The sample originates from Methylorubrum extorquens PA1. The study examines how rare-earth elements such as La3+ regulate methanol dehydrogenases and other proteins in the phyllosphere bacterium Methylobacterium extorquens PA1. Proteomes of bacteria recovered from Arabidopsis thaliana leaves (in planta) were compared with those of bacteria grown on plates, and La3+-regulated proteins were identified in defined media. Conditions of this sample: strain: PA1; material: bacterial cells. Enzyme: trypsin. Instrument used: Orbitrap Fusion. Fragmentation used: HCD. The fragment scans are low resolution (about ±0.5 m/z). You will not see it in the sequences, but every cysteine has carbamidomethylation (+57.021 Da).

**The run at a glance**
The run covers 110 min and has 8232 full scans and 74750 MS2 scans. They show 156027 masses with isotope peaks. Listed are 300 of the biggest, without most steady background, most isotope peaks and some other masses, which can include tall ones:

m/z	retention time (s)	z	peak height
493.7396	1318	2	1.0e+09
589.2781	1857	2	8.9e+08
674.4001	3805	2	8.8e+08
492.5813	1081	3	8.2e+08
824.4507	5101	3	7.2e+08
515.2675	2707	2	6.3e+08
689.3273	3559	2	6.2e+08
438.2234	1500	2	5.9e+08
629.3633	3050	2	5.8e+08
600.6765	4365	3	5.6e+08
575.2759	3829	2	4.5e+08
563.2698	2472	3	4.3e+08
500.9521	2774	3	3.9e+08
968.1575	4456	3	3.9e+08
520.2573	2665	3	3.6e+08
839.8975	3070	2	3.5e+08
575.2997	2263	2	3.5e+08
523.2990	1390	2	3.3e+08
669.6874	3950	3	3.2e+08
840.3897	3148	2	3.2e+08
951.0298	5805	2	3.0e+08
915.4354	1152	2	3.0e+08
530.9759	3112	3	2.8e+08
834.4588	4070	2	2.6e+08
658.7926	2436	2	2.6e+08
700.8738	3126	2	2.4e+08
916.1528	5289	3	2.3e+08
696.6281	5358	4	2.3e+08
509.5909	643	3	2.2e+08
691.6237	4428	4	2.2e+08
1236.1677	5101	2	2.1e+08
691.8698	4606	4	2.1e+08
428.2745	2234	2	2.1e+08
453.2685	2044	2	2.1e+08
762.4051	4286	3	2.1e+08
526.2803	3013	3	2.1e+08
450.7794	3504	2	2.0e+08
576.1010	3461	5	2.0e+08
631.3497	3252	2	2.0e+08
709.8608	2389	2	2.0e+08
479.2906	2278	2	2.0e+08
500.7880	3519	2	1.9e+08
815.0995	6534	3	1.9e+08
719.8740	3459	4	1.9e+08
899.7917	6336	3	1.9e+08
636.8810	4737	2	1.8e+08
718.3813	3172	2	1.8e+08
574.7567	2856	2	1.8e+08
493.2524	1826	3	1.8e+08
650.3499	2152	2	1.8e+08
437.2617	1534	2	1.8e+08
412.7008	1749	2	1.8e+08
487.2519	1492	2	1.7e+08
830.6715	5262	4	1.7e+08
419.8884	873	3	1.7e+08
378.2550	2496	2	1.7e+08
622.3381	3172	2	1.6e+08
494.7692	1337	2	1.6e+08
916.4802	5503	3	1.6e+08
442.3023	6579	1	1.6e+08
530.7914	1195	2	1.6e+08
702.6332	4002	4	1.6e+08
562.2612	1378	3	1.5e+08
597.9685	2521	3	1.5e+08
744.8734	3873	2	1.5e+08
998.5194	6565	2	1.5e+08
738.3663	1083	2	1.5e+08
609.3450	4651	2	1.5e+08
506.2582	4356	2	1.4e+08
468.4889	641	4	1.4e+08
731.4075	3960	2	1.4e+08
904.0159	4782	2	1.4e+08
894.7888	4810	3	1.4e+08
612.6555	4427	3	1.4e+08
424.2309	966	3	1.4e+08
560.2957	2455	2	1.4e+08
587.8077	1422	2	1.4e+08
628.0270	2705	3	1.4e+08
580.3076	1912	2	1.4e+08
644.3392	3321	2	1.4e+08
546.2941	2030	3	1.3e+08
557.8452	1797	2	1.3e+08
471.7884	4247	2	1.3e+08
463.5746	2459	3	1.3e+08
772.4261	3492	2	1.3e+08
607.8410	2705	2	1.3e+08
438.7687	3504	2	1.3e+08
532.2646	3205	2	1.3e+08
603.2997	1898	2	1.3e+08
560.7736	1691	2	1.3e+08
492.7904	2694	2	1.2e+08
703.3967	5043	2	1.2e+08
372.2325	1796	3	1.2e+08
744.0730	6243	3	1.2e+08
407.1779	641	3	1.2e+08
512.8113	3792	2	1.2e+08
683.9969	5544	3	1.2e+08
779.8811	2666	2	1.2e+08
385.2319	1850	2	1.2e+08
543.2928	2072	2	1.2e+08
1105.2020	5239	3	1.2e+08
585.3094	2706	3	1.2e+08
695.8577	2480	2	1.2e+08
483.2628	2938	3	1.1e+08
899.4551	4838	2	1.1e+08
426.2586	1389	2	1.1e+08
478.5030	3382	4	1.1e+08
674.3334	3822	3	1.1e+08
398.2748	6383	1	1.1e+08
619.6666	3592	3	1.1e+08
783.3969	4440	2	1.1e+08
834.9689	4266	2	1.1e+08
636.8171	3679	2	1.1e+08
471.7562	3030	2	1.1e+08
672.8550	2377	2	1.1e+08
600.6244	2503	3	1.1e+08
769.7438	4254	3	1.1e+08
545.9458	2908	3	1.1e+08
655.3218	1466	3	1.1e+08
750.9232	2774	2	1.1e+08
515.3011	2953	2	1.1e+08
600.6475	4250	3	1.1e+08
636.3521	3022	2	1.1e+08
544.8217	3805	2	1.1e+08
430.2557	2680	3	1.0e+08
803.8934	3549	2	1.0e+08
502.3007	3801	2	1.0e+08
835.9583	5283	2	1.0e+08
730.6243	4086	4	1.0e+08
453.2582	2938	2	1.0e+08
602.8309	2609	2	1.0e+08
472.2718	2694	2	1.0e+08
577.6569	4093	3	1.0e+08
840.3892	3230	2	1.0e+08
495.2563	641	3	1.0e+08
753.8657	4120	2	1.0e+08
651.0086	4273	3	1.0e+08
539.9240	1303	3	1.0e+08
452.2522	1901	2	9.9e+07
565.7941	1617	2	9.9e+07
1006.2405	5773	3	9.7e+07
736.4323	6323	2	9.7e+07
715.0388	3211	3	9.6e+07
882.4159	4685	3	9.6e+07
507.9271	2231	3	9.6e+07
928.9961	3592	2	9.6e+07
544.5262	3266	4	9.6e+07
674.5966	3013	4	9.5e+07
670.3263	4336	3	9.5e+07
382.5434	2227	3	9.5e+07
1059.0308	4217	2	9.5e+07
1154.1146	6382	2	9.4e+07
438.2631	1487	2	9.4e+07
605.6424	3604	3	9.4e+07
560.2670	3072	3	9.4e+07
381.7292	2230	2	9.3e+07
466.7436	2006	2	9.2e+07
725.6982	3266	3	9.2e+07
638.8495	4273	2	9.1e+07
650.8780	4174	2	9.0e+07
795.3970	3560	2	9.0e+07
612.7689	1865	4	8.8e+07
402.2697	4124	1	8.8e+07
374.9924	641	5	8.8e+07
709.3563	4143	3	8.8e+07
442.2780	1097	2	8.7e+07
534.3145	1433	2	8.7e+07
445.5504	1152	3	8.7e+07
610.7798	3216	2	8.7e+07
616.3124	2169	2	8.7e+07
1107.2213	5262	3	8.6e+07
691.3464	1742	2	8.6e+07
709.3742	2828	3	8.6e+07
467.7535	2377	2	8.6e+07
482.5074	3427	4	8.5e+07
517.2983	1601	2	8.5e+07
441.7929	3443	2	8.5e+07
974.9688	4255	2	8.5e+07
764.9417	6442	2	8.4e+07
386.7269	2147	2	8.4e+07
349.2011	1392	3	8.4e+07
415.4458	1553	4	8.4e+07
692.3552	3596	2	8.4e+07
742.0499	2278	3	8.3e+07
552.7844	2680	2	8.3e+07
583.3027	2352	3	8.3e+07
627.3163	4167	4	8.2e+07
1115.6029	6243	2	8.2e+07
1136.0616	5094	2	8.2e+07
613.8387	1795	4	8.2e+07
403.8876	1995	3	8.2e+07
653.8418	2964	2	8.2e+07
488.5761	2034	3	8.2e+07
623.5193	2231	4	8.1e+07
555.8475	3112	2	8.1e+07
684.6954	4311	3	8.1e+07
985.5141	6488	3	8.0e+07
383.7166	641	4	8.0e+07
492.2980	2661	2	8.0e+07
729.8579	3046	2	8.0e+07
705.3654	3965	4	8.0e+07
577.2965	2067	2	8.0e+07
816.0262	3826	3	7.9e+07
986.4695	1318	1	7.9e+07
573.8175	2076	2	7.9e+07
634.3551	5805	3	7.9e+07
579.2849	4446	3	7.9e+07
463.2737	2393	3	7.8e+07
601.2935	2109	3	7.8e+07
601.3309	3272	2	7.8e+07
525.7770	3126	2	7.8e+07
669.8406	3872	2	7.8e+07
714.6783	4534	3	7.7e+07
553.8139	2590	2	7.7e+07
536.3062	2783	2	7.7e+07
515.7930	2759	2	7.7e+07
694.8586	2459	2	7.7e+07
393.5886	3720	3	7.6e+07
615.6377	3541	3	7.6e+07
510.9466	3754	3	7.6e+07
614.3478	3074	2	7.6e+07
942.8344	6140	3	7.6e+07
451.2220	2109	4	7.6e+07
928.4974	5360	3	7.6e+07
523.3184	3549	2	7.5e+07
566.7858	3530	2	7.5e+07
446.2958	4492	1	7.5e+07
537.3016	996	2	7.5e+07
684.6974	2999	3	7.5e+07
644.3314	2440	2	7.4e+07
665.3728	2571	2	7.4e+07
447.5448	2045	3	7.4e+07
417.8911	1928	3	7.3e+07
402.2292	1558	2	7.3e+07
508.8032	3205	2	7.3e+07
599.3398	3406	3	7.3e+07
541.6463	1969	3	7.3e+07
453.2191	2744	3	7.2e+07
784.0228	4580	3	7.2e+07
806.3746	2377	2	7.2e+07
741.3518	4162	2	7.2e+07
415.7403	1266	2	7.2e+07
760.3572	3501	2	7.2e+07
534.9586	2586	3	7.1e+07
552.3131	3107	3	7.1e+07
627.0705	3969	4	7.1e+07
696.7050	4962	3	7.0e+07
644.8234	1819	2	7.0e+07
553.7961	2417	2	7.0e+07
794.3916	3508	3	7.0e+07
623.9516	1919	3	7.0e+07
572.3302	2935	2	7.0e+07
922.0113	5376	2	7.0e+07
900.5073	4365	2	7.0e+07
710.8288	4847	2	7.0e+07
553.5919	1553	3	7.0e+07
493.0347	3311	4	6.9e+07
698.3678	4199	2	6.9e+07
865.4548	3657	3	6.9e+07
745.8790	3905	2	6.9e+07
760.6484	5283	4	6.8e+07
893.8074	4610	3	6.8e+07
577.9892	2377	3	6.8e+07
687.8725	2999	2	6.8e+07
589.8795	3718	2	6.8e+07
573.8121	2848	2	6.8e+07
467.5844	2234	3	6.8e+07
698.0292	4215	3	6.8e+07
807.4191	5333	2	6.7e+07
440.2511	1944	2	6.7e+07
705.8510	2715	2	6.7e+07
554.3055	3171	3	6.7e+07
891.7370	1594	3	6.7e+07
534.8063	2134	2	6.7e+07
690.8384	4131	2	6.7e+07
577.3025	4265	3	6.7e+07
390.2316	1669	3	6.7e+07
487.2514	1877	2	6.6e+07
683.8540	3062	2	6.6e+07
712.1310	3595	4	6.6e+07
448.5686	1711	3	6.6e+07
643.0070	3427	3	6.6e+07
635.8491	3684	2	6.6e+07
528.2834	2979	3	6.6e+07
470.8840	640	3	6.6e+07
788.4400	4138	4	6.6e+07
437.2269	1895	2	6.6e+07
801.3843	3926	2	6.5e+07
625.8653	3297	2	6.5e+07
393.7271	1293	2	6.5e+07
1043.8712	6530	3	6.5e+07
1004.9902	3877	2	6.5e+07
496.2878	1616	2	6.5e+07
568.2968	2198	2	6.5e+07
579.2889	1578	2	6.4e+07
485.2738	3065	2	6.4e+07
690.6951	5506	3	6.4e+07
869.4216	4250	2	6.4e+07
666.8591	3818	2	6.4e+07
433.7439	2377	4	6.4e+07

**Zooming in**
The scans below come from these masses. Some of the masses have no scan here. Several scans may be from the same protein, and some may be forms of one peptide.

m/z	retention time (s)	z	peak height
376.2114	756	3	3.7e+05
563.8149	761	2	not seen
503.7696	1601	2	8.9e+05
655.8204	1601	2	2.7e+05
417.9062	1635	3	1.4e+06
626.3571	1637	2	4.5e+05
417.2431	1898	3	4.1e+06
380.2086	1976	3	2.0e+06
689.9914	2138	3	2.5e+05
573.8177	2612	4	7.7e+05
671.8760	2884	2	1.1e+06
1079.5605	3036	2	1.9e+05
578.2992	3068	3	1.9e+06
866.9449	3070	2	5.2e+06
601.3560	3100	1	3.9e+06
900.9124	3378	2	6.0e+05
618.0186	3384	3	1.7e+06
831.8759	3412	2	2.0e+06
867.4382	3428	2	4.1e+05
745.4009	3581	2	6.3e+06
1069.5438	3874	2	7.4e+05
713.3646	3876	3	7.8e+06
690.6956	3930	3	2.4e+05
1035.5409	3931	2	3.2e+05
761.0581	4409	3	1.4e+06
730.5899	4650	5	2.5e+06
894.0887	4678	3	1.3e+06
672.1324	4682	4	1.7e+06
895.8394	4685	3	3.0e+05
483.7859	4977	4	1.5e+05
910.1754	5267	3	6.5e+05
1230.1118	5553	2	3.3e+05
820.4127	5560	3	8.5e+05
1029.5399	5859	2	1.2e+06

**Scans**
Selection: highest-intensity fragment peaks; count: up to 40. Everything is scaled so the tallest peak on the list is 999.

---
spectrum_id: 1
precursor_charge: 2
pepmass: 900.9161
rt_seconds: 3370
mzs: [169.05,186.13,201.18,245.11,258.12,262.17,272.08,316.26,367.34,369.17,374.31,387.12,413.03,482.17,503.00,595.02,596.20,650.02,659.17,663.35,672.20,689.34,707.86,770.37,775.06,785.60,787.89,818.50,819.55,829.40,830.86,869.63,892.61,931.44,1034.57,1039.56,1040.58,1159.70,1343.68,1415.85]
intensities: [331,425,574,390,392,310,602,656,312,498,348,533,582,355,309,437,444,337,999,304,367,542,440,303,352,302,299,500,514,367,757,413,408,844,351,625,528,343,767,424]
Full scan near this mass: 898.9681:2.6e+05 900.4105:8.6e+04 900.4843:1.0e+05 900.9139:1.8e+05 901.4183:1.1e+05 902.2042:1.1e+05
Best match: AAEDAPSDLIEAEDQAR - 99%
Protein: Penicillin-binding protein, 1A family (Mchl_0719, B7KZB0, Methylorubrum extorquens)
What each peak is:
  931.44 y8
  1343.68 y12
  272.08 b3
  689.34 y6
  387.12 b4
  818.50 y7
  369.17 b4-H2O
  707.86 y13++
  374.31 y3
  1159.70 y10

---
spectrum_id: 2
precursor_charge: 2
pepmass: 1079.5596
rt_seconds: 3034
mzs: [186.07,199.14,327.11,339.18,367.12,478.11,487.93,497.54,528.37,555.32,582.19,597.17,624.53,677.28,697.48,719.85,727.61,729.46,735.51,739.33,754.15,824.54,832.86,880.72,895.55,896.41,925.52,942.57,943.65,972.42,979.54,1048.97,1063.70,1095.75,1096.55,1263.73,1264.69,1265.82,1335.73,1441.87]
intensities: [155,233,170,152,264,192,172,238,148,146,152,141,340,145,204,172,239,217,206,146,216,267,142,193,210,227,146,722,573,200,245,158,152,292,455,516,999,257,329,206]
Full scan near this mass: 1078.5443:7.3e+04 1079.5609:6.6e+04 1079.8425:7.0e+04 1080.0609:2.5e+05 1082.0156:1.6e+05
Best match: AEPTPASAVAPAPAPTPATGEVR - 90%
Protein: Penicillin-binding protein, 1A family (Mchl_0719, B7KZB0, Methylorubrum extorquens)
What each peak is:
  1263.73 y13
  1095.75 y11
  824.54 b9
  979.54 y21++
  729.46 y7
  895.55 b10
  697.48 a8
  880.72 y19++
  1063.70 b12

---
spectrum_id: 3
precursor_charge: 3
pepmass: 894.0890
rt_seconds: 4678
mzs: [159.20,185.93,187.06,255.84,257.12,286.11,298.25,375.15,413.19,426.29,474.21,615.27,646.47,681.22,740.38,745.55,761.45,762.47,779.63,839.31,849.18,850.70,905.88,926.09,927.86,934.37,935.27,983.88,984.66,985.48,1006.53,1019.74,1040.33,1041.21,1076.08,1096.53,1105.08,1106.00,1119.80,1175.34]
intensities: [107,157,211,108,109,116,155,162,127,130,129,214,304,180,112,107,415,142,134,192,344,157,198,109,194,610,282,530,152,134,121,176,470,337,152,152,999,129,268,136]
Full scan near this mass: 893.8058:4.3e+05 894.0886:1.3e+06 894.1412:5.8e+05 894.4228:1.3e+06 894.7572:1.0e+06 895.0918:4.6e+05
Best match: GEAGQSLALRDFDEADLMDGDVTVR - 99%
Protein: Quinone oxidoreductase, YhdH/YhfP family (Mchl_4187, B7L159, Methylorubrum extorquens)
What each peak is:
  983.88 y17++
  761.45 y7
  849.18 y15++
  646.47 y6
  1119.80 y20++
  187.06 b2
  927.86 y16++
  681.22 b13++
  1019.74 y18++
  375.15 y3
  1076.08 y19++
  762.47 y7 isotope
  426.29 b5-NH3
  474.21 y4
  745.55 b14++
  159.20 a2

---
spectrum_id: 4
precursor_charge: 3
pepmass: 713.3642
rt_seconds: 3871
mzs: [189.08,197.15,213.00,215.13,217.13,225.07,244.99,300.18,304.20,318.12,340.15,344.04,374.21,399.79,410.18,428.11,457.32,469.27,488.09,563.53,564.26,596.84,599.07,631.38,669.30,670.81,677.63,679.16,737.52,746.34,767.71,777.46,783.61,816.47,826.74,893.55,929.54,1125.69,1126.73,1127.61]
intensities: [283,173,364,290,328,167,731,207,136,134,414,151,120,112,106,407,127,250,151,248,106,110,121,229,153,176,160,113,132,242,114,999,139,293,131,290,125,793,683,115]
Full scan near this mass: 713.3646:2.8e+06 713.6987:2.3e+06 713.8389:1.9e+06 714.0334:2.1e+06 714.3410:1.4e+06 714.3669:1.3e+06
Best match: ELDEVPDSGAPVIFSAHGVAK - 90%
Protein: 4-hydroxy-3-methylbut-2-enyl diphosphate reductase (ispH, A0A1P8QTY5, Methylorubrum extorquens)
What each peak is:
  1125.69 y11
  1126.73 y11 isotope
  340.15 b3-H2O
  816.47 y8
  215.13 a2
  469.27 b4-H2O
  563.53 y11++
  300.18 y3-NH3
  670.81 y14++ or y20+++
  225.07 b2-H2O
  669.30 y7
  826.74 y17++
  929.54 y9
  599.07 y12++
  374.21 y4
  564.26 y6-H2O

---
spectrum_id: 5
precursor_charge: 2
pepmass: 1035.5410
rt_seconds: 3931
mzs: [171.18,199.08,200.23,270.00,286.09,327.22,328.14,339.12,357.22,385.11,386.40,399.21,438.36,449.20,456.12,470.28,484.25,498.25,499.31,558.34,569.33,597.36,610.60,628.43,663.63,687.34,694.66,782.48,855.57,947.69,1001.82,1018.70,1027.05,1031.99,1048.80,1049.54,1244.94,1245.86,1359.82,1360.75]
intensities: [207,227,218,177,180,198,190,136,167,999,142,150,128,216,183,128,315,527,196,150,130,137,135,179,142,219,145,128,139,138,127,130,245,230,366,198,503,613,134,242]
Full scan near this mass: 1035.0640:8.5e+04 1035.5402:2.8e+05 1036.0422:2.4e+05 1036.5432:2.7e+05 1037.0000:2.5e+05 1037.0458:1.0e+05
Best match: VVADVLNDPVTGAQLESQSK - 99%
Protein: Peptidase M48 domain-containing protein (TK0001_2420, A0A2N9ANZ3, Methylorubrum extorquens)
What each peak is:
  385.11 b4
  1244.94 y12
  1048.80 y10
  484.25 b5
  199.08 b2
  449.20 y4
  171.18 a2
  456.12 a5
  270.00 b3
  357.22 a4
  947.69 y9
  597.36 b6
  1359.82 y13
  569.33 a6

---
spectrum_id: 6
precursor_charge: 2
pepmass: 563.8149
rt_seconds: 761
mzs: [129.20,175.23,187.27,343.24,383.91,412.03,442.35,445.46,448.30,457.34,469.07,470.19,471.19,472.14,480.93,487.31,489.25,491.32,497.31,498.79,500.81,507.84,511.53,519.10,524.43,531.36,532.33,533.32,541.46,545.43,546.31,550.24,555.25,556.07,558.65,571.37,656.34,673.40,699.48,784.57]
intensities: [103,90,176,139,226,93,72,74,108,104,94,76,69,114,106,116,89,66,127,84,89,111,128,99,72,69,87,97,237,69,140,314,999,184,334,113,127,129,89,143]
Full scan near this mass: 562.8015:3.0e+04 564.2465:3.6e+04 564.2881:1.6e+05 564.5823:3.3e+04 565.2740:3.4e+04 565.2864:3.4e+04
Best match: QEAVKEVAPR - 99%
Protein: 4-hydroxy-3-methylbut-2-enyl diphosphate reductase (ispH, A0A1P8QTY5, Methylorubrum extorquens)
What each peak is:
  555.25 parent-H2O++
  784.57 b7
  343.24 y3
  571.37 y5
  175.23 y1
  699.48 y6
  442.35 y4

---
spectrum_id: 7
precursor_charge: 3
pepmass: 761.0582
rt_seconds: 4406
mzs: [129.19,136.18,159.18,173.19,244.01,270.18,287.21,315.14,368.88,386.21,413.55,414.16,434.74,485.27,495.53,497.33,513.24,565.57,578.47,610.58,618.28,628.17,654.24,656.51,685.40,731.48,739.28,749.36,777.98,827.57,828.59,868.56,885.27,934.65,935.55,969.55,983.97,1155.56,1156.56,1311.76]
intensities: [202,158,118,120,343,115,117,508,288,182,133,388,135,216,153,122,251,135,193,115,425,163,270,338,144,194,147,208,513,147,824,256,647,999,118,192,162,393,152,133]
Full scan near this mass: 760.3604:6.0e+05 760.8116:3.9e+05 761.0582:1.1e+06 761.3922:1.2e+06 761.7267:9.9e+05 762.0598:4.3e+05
Best match: AGDAVVLTGWGVGETHLGGLSER - 99%
Protein: Quinone oxidoreductase, YhdH/YhfP family (Mchl_4187, B7L159, Methylorubrum extorquens)
What each peak is:
  934.65 y18++
  828.59 y16++
  885.27 y17++
  777.98 y15++
  315.14 b4
  618.28 y6
  1155.56 y11
  414.16 b5
  244.01 b3
  656.51 y13++
  868.56 y8
  513.24 b6
  485.27 a6 or y9++
  749.36 y14++
  129.19 b2
  731.48 y7
  578.47 y11++
  969.55 y9
  386.21 a5 or y11+++
  628.17 y12++
  983.97 y19++
  1156.56 y11 isotope
  434.74 y8++
  1311.76 y13
  159.18 immonium W
  287.21 y2-NH3 or a4

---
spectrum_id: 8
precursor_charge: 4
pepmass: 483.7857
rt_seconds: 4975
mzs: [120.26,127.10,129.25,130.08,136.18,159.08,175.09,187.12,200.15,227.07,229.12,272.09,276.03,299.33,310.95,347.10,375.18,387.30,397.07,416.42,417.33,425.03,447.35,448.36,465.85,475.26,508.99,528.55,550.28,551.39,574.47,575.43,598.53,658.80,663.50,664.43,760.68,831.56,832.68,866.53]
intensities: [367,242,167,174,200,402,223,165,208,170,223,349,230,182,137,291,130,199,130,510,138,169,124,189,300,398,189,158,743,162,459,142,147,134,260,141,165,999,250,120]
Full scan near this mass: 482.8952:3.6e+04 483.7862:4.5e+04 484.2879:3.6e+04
Best match: APAAHRLITEITDRLVR - 60%
Protein: Peptidase M48 domain-containing protein (TK0001_2420, A0A2N9ANZ3, Methylorubrum extorquens), if the peptide is right
What each peak is:
  175.09 y1
  387.30 y3
  448.36 b5

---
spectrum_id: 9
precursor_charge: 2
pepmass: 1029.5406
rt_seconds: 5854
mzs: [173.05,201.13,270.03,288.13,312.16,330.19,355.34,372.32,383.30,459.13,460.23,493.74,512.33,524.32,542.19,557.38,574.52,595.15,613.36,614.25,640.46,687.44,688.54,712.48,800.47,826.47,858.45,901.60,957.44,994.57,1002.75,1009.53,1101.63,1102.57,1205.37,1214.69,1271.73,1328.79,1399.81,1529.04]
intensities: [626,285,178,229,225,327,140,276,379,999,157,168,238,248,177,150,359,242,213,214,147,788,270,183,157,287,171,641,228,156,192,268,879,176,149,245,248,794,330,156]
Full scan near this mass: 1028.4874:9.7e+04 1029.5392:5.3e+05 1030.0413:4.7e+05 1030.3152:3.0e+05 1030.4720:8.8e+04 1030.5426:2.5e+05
Best match: TVSLEEAGGLAETLLDGQVR - 99%
Protein: Quinone oxidoreductase, YhdH/YhfP family (Mchl_4187, B7L159, Methylorubrum extorquens)
What each peak is:
  459.13 y4
  1101.63 y10
  1328.79 y13
  687.44 y6
  901.60 y8
  173.05 a2
  383.30 b4-H2O
  574.52 y5
  1399.81 y14
  826.47 b9-H2O
  201.13 b2
  688.54 y6 isotope
  1271.73 y12
  1214.69 y11
  512.33 b5-H2O
  288.13 b3
  957.44 b10
  712.48 b7-H2O
  270.03 b3-H2O
  1102.57 y10 isotope
  800.47 y7
  460.23 y4 isotope
  557.38 y5-NH3

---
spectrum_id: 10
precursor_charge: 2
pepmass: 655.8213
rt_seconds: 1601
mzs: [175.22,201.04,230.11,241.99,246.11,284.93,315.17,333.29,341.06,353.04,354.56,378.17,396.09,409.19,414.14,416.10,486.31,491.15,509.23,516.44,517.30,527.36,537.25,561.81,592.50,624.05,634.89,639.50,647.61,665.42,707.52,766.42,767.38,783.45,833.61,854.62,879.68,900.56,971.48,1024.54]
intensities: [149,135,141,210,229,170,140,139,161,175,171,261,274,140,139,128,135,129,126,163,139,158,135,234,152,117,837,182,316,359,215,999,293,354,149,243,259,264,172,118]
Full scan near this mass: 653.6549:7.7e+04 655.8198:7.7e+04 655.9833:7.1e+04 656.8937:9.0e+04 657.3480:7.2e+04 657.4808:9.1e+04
Best match: EGGSTITQQYAR - 99%
Protein: Penicillin-binding protein, 1A family (Mchl_0719, B7KZB0, Methylorubrum extorquens)
What each peak is:
  766.42 y6
  665.42 y5
  767.38 y6 isotope
  879.68 y7
  246.11 y2
  527.36 b6-H2O
  175.22 y1
  409.19 y3
  414.14 b5-H2O
  537.25 y4
  491.15 y8++

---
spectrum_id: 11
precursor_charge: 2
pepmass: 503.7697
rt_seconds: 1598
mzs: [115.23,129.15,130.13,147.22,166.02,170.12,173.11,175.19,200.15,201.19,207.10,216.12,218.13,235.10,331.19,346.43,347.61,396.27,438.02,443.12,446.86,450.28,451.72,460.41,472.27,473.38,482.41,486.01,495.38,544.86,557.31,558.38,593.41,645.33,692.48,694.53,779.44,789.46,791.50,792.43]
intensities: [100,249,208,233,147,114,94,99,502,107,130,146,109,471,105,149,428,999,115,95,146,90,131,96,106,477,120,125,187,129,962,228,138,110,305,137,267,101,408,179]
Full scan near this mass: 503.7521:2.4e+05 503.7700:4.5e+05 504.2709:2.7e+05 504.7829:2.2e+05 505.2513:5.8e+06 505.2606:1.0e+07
Best match: QAITDFVGR - 70%
Protein: Nonspecific acid phosphatase (TK0001_5544, A0A2N9AXS1, Methylorubrum extorquens), if the peptide is right
What each peak is:
  396.27 b4-H2O
  200.15 b2
  347.61 y6++
  593.41 y5
  694.53 y6
  331.19 y3
  789.46 y7-H2O
  175.19 y1

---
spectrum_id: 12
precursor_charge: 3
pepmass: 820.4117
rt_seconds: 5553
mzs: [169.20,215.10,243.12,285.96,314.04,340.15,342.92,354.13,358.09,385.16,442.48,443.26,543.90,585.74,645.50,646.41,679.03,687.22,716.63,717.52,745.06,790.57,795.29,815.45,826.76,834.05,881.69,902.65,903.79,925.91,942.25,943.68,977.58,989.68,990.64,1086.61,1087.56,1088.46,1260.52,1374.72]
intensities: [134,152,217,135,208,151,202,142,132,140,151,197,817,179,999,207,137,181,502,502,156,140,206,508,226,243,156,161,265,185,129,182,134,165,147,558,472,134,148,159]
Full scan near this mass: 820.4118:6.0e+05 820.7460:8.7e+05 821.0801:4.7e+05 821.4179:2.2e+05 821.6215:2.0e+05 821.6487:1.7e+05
Best match: GGGAIAACGNAGGMDLPSSVAPFILR - 90%
Protein: Quinone oxidoreductase, YhdH/YhfP family (Mchl_4187, B7L159, Methylorubrum extorquens)
What each peak is:
  645.50 y5
  543.90 y10++
  1086.61 y10 or b24++
  815.45 y7
  716.63 y6
  243.12 b4
  646.41 y5 isotope
  989.68 y9
  902.65 y8
  215.10 a4
  1260.52 b15

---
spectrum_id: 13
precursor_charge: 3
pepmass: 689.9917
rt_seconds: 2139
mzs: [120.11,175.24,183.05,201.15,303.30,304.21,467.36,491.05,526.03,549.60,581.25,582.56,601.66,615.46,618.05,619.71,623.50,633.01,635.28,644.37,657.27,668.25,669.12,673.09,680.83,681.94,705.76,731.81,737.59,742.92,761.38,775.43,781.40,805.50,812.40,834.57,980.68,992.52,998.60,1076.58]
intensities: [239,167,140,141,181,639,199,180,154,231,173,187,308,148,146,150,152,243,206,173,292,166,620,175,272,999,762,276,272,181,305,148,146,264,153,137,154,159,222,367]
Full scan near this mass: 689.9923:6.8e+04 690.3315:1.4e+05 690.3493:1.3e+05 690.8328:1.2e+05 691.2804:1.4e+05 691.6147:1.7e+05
Best match: AGNGSAAEPDMLATHPATAER selected as M+1 - 80%
Protein: Peptidase M48 domain-containing protein (TK0001_2420, A0A2N9ANZ3, Methylorubrum extorquens), if the peptide is right
What each peak is:
  705.76 y13++
  304.21 y2
  657.27 y12++
  805.50 y15++
  998.60 y20++
  644.37 y6
  175.24 y1
  781.40 y7

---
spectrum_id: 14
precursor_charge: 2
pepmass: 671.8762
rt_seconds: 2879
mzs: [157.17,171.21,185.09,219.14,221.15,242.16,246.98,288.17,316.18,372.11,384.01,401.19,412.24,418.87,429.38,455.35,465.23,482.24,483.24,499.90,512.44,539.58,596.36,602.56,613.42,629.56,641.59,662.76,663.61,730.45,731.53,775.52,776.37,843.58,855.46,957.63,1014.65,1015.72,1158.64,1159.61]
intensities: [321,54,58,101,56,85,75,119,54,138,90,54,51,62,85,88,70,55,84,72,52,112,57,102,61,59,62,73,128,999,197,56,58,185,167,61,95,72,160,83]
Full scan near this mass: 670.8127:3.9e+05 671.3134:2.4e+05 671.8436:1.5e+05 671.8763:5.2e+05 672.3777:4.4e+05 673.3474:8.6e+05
Best match: AIGSGNIGATNVLR - 99%
Protein: Glycerol-3-phosphate acyltransferase (plsY, A9W739, Methylorubrum extorquens)
What each peak is:
  730.45 y7
  157.17 a2
  731.53 y7 isotope
  843.58 y8
  1158.64 y12
  288.17 y2
  602.56 y5
  1014.65 y10
  242.16 b3
  483.24 b6-NH3 or y4-H2O
  1159.61 y12 isotope
  1015.72 y10 isotope
  957.63 y9
  613.42 b7
  185.09 b2
  596.36 b7-NH3
  482.24 b6-H2O

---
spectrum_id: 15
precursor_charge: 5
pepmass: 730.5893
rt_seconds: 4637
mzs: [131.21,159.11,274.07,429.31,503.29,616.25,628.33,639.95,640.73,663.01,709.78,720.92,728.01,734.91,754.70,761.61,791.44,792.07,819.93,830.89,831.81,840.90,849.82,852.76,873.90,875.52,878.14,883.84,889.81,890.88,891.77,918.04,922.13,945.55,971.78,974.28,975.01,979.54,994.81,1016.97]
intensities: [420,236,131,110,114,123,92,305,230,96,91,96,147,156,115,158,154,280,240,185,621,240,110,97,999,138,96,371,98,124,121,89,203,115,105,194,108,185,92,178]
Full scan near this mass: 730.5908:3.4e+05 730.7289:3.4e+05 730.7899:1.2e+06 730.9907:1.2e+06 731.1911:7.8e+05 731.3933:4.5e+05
Best match: SADTINLTADPNRVPHPAVTGDKPPLEILLCAPR - 90%
Protein: 4-hydroxy-3-methylbut-2-enyl diphosphate reductase (ispH, A0A1P8QTY5, Methylorubrum extorquens)
What each peak is:
  131.21 a2
  639.95 y11++
  159.11 b2
  974.28 y18++ or b28+++
  761.61 y13++
  734.91 b14++
  728.01 y20+++
  274.07 b3
  616.25 y5
  945.55 y26+++
  503.29 y4

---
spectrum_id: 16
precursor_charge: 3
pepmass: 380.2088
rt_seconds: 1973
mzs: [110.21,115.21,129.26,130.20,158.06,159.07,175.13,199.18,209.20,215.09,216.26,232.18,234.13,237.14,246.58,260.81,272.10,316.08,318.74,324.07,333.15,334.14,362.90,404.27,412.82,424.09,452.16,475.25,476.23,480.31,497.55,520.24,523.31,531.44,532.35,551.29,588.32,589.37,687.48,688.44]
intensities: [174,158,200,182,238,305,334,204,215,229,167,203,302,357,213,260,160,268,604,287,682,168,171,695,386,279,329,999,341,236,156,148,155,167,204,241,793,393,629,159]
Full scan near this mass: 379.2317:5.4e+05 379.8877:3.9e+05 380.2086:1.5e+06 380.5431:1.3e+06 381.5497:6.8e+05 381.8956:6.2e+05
Best match: AGWHVIAATGR - 99%
Protein: Quinone oxidoreductase, YhdH/YhfP family (Mchl_4187, B7L159, Methylorubrum extorquens)
What each peak is:
  475.25 y5
  588.32 y6
  404.27 y4
  333.15 y3
  687.48 y7
  589.37 y6 isotope
  412.82 y8++
  476.23 y5 isotope
  175.13 y1
  452.16 b4
  159.07 immonium W
  551.29 b5
  158.06 y1-NH3 or b3++
  215.09 y2-NH3
  232.18 y2
  110.21 immonium H
  688.44 y7 isotope

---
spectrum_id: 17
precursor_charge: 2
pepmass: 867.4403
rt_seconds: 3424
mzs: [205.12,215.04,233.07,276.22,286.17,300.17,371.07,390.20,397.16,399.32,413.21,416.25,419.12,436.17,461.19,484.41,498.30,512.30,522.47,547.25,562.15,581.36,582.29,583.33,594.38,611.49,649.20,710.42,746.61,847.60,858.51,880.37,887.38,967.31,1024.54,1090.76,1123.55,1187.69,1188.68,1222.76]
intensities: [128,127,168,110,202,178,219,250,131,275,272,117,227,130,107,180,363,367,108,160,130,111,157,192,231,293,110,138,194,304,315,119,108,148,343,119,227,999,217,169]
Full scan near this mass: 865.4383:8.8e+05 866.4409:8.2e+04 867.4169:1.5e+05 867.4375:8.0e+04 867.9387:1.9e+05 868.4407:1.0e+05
Best match: VDALIVVGSSNSSN[Deamidated]SQR - 80%; else VDALIVVGSSN[Deamidated]SSNSQR - 15%
Protein: 4-hydroxy-3-methylbut-2-enyl diphosphate reductase (ispH, A0A1P8QTY5, Methylorubrum extorquens)
What each peak is under the best match:
  512.30 b5
  1024.54 y10
  858.51 parent-H2O++
  611.49 b6
  399.32 b4
  390.20 y3
  1123.55 y11
  286.17 b3
  583.33 a6
  484.41 a5 or y9++
  1222.76 y12
  967.31 y9
  710.42 b7
  215.04 b2
  880.37 y8

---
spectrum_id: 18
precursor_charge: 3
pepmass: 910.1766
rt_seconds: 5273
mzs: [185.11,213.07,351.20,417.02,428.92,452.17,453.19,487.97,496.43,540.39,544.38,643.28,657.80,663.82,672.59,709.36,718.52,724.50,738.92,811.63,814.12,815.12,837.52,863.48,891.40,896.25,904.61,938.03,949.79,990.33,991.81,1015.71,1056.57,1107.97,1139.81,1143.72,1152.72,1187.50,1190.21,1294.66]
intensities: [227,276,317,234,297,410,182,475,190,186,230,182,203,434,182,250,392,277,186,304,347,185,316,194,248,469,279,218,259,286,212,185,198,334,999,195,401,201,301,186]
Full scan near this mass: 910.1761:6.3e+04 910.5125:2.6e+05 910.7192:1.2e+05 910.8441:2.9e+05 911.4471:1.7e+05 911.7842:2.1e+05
Best match: no confident match

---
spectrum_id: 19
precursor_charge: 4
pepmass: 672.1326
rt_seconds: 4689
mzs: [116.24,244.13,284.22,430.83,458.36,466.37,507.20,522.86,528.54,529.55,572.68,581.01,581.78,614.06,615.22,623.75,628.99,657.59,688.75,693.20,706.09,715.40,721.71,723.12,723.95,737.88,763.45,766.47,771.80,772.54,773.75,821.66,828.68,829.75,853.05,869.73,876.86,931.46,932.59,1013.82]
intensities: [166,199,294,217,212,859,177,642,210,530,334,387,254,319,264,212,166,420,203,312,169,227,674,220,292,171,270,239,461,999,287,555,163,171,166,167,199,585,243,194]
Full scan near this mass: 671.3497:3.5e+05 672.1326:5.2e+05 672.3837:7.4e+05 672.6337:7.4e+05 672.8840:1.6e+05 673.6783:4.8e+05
Best match: HGLTPEAGPALVTGASGGVGSVAVALLKR - 90%
Protein: Quinone oxidoreductase, YhdH/YhfP family (Mchl_4187, B7L159, Methylorubrum extorquens)
What each peak is:
  466.37 b10++
  721.71 y16++
  522.86 b11++
  931.46 b10
  821.66 y18++
  529.55 y4
  771.80 y17++
  657.59 y14++
  572.68 b12++
  693.20 y15++
  763.45 b8
  932.59 b10 isotope
  430.83 b9++
  1013.82 y10
  869.73 y8

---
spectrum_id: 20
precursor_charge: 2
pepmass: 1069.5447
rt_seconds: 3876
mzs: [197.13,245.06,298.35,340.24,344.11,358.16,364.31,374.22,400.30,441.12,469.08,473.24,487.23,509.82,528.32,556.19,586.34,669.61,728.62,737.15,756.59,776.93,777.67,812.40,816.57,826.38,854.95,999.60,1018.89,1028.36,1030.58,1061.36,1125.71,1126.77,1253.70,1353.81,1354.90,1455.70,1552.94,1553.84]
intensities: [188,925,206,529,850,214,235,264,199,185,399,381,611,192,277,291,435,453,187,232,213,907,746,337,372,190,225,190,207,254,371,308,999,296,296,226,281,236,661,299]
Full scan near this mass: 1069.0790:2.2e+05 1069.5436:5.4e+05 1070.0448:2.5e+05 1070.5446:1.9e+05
The same neutral mass as scan 4, in a different charge state and at about the same time. Recurring here: scan 4's y4, y7, y8, y11 and y17++.
Best match: ELDEVPDSGAPVIFSAHGVAK - 99%
Protein: 4-hydroxy-3-methylbut-2-enyl diphosphate reductase (ispH, A0A1P8QTY5, Methylorubrum extorquens)
What each peak is:
  1125.71 y11
  776.93 y16++
  1552.94 y16
  487.23 b4
  340.24 b3-H2O
  669.61 y7
  586.34 b5
  816.57 y8
  1553.84 y16 isotope
  1126.77 y11 isotope
  1253.70 y13
  374.22 y4
  1028.36 y10
  1455.70 y15
  358.16 b3
  826.38 y17++
  728.62 y15++

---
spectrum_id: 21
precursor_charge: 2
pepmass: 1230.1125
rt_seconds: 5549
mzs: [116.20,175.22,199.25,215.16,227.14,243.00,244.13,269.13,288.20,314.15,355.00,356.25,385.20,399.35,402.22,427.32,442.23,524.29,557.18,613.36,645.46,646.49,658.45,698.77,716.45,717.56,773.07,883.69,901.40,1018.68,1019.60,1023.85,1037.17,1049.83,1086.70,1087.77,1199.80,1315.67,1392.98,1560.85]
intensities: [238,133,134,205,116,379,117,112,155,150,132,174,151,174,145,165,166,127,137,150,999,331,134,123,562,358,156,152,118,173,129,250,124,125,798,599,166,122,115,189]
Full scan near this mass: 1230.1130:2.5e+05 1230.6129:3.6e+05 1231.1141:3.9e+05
The same neutral mass as scan 12, at another charge and at about the same time. Shared peaks include that scan's b4, y5 and y6.
Best match: GGGAIAACGNAGGMDLPSSVAPFILR - 90%
Protein: Quinone oxidoreductase, YhdH/YhfP family (Mchl_4187, B7L159, Methylorubrum extorquens)
What each peak is:
  645.46 y5
  1086.70 y10
  1087.77 y10 isotope
  716.45 y6
  243.00 b4
  646.49 y5 isotope
  215.16 a4
  399.35 a6
  356.25 b5
  1199.80 y11
  427.32 b6
  288.20 y2
  658.45 b8
  175.22 y1
  901.40 y18++

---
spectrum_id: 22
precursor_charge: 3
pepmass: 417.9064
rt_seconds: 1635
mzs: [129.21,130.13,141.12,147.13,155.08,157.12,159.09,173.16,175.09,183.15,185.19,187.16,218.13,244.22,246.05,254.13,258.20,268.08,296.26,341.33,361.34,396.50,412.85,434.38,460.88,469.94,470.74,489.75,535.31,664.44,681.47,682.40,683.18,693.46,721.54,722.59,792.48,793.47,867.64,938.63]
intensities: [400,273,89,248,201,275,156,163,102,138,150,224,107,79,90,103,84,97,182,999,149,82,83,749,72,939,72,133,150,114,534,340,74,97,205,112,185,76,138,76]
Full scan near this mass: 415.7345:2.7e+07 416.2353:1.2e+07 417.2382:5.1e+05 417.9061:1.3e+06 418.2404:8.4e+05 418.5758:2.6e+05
Best match: EALAGEPRPLAK - 99%
Protein: Quinone oxidoreductase, YhdH/YhfP family (Mchl_4187, B7L159, Methylorubrum extorquens)
What each peak is:
  341.33 y6++
  469.94 y9++
  434.38 y8++
  681.47 y6
  129.21 y1-H2O
  147.13 y1
  296.26 b3-H2O
  173.16 a2
  867.64 y8
  183.15 b2-H2O
  664.44 y6-NH3
  218.13 y2
  412.85 b8++
  938.63 y9
  460.88 y9-H2O++

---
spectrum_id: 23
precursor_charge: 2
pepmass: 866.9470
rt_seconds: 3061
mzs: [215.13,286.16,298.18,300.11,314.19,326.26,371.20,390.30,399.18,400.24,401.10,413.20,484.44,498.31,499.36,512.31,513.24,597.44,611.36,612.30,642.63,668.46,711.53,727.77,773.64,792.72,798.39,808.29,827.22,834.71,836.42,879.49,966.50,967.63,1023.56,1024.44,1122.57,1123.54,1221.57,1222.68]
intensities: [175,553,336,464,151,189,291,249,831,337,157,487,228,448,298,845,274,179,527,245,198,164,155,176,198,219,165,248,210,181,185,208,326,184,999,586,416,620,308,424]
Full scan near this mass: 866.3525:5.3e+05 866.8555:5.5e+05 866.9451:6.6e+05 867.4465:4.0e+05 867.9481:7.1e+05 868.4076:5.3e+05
Best match: VDALIVVGSSNSSNSQR - 99%
Protein: 4-hydroxy-3-methylbut-2-enyl diphosphate reductase (ispH, A0A1P8QTY5, Methylorubrum extorquens)
What each peak is:
  1023.56 y10
  512.31 b5
  399.18 b4
  1024.44 y10 isotope
  286.16 b3
  611.36 b6 or y12++
  1122.57 y11
  966.50 y9
  1221.57 y12
  371.20 a4
  513.24 b5 isotope
  390.30 y3
  484.44 a5
  879.49 y8
  967.63 y9 isotope
  215.13 b2

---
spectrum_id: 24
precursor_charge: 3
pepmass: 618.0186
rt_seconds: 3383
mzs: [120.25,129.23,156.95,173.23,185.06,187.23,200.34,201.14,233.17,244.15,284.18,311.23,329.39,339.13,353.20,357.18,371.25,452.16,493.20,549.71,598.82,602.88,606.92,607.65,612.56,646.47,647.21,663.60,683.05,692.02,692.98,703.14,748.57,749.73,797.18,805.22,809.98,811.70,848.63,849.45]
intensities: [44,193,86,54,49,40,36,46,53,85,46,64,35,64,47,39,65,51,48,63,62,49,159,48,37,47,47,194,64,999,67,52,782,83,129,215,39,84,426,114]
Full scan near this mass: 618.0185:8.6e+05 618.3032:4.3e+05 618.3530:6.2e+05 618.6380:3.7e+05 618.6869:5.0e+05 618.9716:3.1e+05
Best match: GVSLLGINSVTTPQGPRR - 90%
Protein: Quinone oxidoreductase, YhdH/YhfP family (Mchl_4187, B7L159, Methylorubrum extorquens)
What each peak is:
  692.02 y13++
  748.57 y14++
  848.63 y16++
  805.22 y15++
  663.60 y12++
  129.23 a2
  606.92 y11++
  156.95 b2 or y1-H2O
  244.15 b3
  811.70 y7
  339.13 b4-H2O
  357.18 b4

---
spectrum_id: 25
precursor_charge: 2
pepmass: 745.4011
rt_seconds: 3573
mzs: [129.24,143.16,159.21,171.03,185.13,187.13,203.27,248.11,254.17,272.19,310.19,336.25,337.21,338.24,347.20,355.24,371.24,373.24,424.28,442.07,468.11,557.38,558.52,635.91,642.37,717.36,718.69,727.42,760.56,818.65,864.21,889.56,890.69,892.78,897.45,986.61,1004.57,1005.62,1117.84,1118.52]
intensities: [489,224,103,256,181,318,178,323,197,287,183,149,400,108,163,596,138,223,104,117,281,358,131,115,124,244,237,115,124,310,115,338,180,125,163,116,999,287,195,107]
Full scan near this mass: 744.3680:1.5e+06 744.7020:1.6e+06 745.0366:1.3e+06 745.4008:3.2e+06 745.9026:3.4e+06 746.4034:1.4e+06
Best match: GLTTIDATCPLVTK - 99%
Protein: 4-hydroxy-3-methylbut-2-enyl diphosphate reductase (ispH, A0A1P8QTY5, Methylorubrum extorquens)
What each peak is:
  1004.57 y9
  355.24 b4-H2O
  129.24 y1-H2O
  557.38 y5
  889.56 y8
  248.11 y2
  818.65 y7
  1005.62 y9 isotope
  272.19 b3
  468.11 b5-H2O
  171.03 b2
  717.36 y6
  143.16 a2
  373.24 b4
  254.17 b3-H2O
  1117.84 y10
  890.69 y8 isotope
  347.20 y3
  558.52 y5 isotope
  986.61 y9-H2O

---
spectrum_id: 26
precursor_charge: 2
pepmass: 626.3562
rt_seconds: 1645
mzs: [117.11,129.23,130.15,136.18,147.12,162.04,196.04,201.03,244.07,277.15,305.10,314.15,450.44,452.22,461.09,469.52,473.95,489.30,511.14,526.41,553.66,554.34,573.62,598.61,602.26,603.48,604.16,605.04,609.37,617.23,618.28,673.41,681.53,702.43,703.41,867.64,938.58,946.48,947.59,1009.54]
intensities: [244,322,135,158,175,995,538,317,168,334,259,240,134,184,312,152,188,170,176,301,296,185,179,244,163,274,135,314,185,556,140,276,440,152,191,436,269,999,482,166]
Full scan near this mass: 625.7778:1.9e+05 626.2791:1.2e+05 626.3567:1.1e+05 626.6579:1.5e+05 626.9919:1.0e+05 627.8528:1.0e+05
The same neutral mass as scan 22, at another charge and at about the same time. Shared peaks include that scan's y1, y6, y8 and y9.
Best match: EALAGEPRPLAK - 98%
Protein: Quinone oxidoreductase, YhdH/YhfP family (Mchl_4187, B7L159, Methylorubrum extorquens)
What each peak is:
  617.23 parent-H2O++
  681.53 y6
  867.64 y8
  129.23 y1-H2O
  201.03 b2
  526.41 y10++
  938.58 y9
  314.15 b3
  147.12 y1

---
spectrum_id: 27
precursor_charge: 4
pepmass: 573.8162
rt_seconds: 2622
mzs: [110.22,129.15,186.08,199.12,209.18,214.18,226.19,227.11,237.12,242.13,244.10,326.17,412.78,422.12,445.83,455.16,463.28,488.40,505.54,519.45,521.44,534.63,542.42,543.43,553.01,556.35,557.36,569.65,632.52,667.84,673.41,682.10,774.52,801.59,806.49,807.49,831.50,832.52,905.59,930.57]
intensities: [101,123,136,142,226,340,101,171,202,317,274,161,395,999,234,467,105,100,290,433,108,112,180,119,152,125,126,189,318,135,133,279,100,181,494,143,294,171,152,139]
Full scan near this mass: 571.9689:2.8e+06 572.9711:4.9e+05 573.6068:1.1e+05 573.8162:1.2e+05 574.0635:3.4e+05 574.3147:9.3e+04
Best match: HVLLVGHSGHPEVVGTMGQLPK - 90%
Protein: 4-hydroxy-3-methylbut-2-enyl diphosphate reductase (ispH, A0A1P8QTY5, Methylorubrum extorquens)
What each peak is:
  422.12 b12+++ or b8++
  455.16 b13+++
  519.45 b10++
  632.52 b12++
  831.50 y8
  682.10 b13++
  244.10 y2
  209.18 a2
  237.12 b2
  569.65 parent-H2O++++
  801.59 b16-H2O++
  542.42 y5
  227.11 y2-NH3
  832.52 y8 isotope
  930.57 y9
  673.41 y6
  129.15 y1-H2O
  463.28 b4
  226.19 y2-H2O
  774.52 y7

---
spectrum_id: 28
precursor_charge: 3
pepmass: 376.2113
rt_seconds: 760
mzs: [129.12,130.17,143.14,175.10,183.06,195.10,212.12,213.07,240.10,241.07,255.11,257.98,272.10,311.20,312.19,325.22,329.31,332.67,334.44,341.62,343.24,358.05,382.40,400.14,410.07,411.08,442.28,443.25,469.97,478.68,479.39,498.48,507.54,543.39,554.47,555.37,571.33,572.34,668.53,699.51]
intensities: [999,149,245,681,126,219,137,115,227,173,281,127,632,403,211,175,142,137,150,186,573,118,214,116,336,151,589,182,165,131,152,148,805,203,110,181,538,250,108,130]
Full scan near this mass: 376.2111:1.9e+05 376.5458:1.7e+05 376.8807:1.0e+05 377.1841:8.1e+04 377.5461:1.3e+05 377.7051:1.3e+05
The same neutral mass as scan 6, in a different charge state and at about the same time. Recurring here: that scan's y1, y3, y4, y5 and y6.
Best match: QEAVKEVAPR - 99%
Protein: 4-hydroxy-3-methylbut-2-enyl diphosphate reductase (ispH, A0A1P8QTY5, Methylorubrum extorquens)
What each peak is:
  175.10 y1
  272.10 y2
  442.28 y4
  343.24 y3
  571.33 y5
  311.20 b3-H2O
  255.11 y2-NH3
  572.34 y5 isotope
  240.10 b2-H2O
  443.25 y4 isotope
  325.22 y3-H2O
  699.51 y6

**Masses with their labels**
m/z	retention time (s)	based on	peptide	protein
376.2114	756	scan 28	QEAVKEVAPR	ispH
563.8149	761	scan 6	QEAVKEVAPR	ispH
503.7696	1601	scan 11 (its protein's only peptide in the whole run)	QAITDFVGR (uncertain)	Nonspecific acid phosphatase (A0A2N9AXS1), if the peptide is right (rests on one peptide)
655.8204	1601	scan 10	EGGSTITQQYAR	Penicillin-binding protein, 1A family (B7KZB0)
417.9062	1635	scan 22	EALAGEPRPLAK	Quinone oxidoreductase, YhdH/YhfP family (B7L159)
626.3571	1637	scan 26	EALAGEPRPLAK	Quinone oxidoreductase, YhdH/YhfP family (B7L159)
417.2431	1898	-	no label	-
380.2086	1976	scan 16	AGWHVIAATGR	Quinone oxidoreductase, YhdH/YhfP family (B7L159)
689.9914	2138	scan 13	AGNGSAAEPDMLATHPATAER selected as M+1 (uncertain)	Peptidase M48 domain-containing protein (A0A2N9ANZ3), if the peptide is right
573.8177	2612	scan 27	HVLLVGHSGHPEVVGTMGQLPK	ispH
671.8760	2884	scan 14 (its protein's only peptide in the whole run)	AIGSGNIGATNVLR	plsY (rests on one peptide)
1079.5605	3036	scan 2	AEPTPASAVAPAPAPTPATGEVR	Penicillin-binding protein, 1A family (B7KZB0)
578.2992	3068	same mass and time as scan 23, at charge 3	VDALIVVGSSNSSNSQR	ispH
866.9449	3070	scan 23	VDALIVVGSSNSSNSQR	ispH
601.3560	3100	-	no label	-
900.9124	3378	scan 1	AAEDAPSDLIEAEDQAR	Penicillin-binding protein, 1A family (B7KZB0)
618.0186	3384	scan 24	GVSLLGINSVTTPQGPRR	Quinone oxidoreductase, YhdH/YhfP family (B7L159)
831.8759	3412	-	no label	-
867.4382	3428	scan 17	VDALIVVGSSNSSN[Deamidated]SQR (site uncertain)	ispH
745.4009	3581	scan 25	GLTTIDATCPLVTK	ispH
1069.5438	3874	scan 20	ELDEVPDSGAPVIFSAHGVAK	ispH
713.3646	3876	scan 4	ELDEVPDSGAPVIFSAHGVAK	ispH
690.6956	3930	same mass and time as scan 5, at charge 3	VVADVLNDPVTGAQLESQSK	Peptidase M48 domain-containing protein (A0A2N9ANZ3)
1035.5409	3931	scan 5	VVADVLNDPVTGAQLESQSK	Peptidase M48 domain-containing protein (A0A2N9ANZ3)
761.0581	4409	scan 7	AGDAVVLTGWGVGETHLGGLSER	Quinone oxidoreductase, YhdH/YhfP family (B7L159)
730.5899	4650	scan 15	SADTINLTADPNRVPHPAVTGDKPPLEILLCAPR	ispH
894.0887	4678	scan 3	GEAGQSLALRDFDEADLMDGDVTVR	Quinone oxidoreductase, YhdH/YhfP family (B7L159)
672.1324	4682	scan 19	HGLTPEAGPALVTGASGGVGSVAVALLKR	Quinone oxidoreductase, YhdH/YhfP family (B7L159)
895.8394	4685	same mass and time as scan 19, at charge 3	HGLTPEAGPALVTGASGGVGSVAVALLKR	Quinone oxidoreductase, YhdH/YhfP family (B7L159)
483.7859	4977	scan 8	APAAHRLITEITDRLVR (uncertain)	Peptidase M48 domain-containing protein (A0A2N9ANZ3), if the peptide is right
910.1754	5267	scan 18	no label	-
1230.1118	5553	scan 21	GGGAIAACGNAGGMDLPSSVAPFILR	Quinone oxidoreductase, YhdH/YhfP family (B7L159)
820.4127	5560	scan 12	GGGAIAACGNAGGMDLPSSVAPFILR	Quinone oxidoreductase, YhdH/YhfP family (B7L159)
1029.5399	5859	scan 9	TVSLEEAGGLAETLLDGQVR	Quinone oxidoreductase, YhdH/YhfP family (B7L159)

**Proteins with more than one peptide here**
- Scans 1, 2 and 10: 3 peptides of Penicillin-binding protein, 1A family (Mchl_0719, B7KZB0, Methylorubrum extorquens). These scans cover residues 225-236, 708-730 and 803-819 of its 830 residues.
- Scans 3, 7, 9, 12, 16, 19, 21, 22, 24 and 26: 8 peptides of Quinone oxidoreductase, YhdH/YhfP family (Mchl_4187, B7L159, Methylorubrum extorquens). These scans cover residues 12-36, 82-104, 144-183, 202-213, 237-280 and 301-320 of its 332 residues.
- Scans 4, 6, 15, 17, 20, 23, 25, 27 and 28: 6 peptides of 4-hydroxy-3-methylbut-2-enyl diphosphate reductase (ispH, A0A1P8QTY5, Methylorubrum extorquens). These scans cover residues 2-35, 85-105, 115-128, 142-163 and 229-255 of its 340 residues.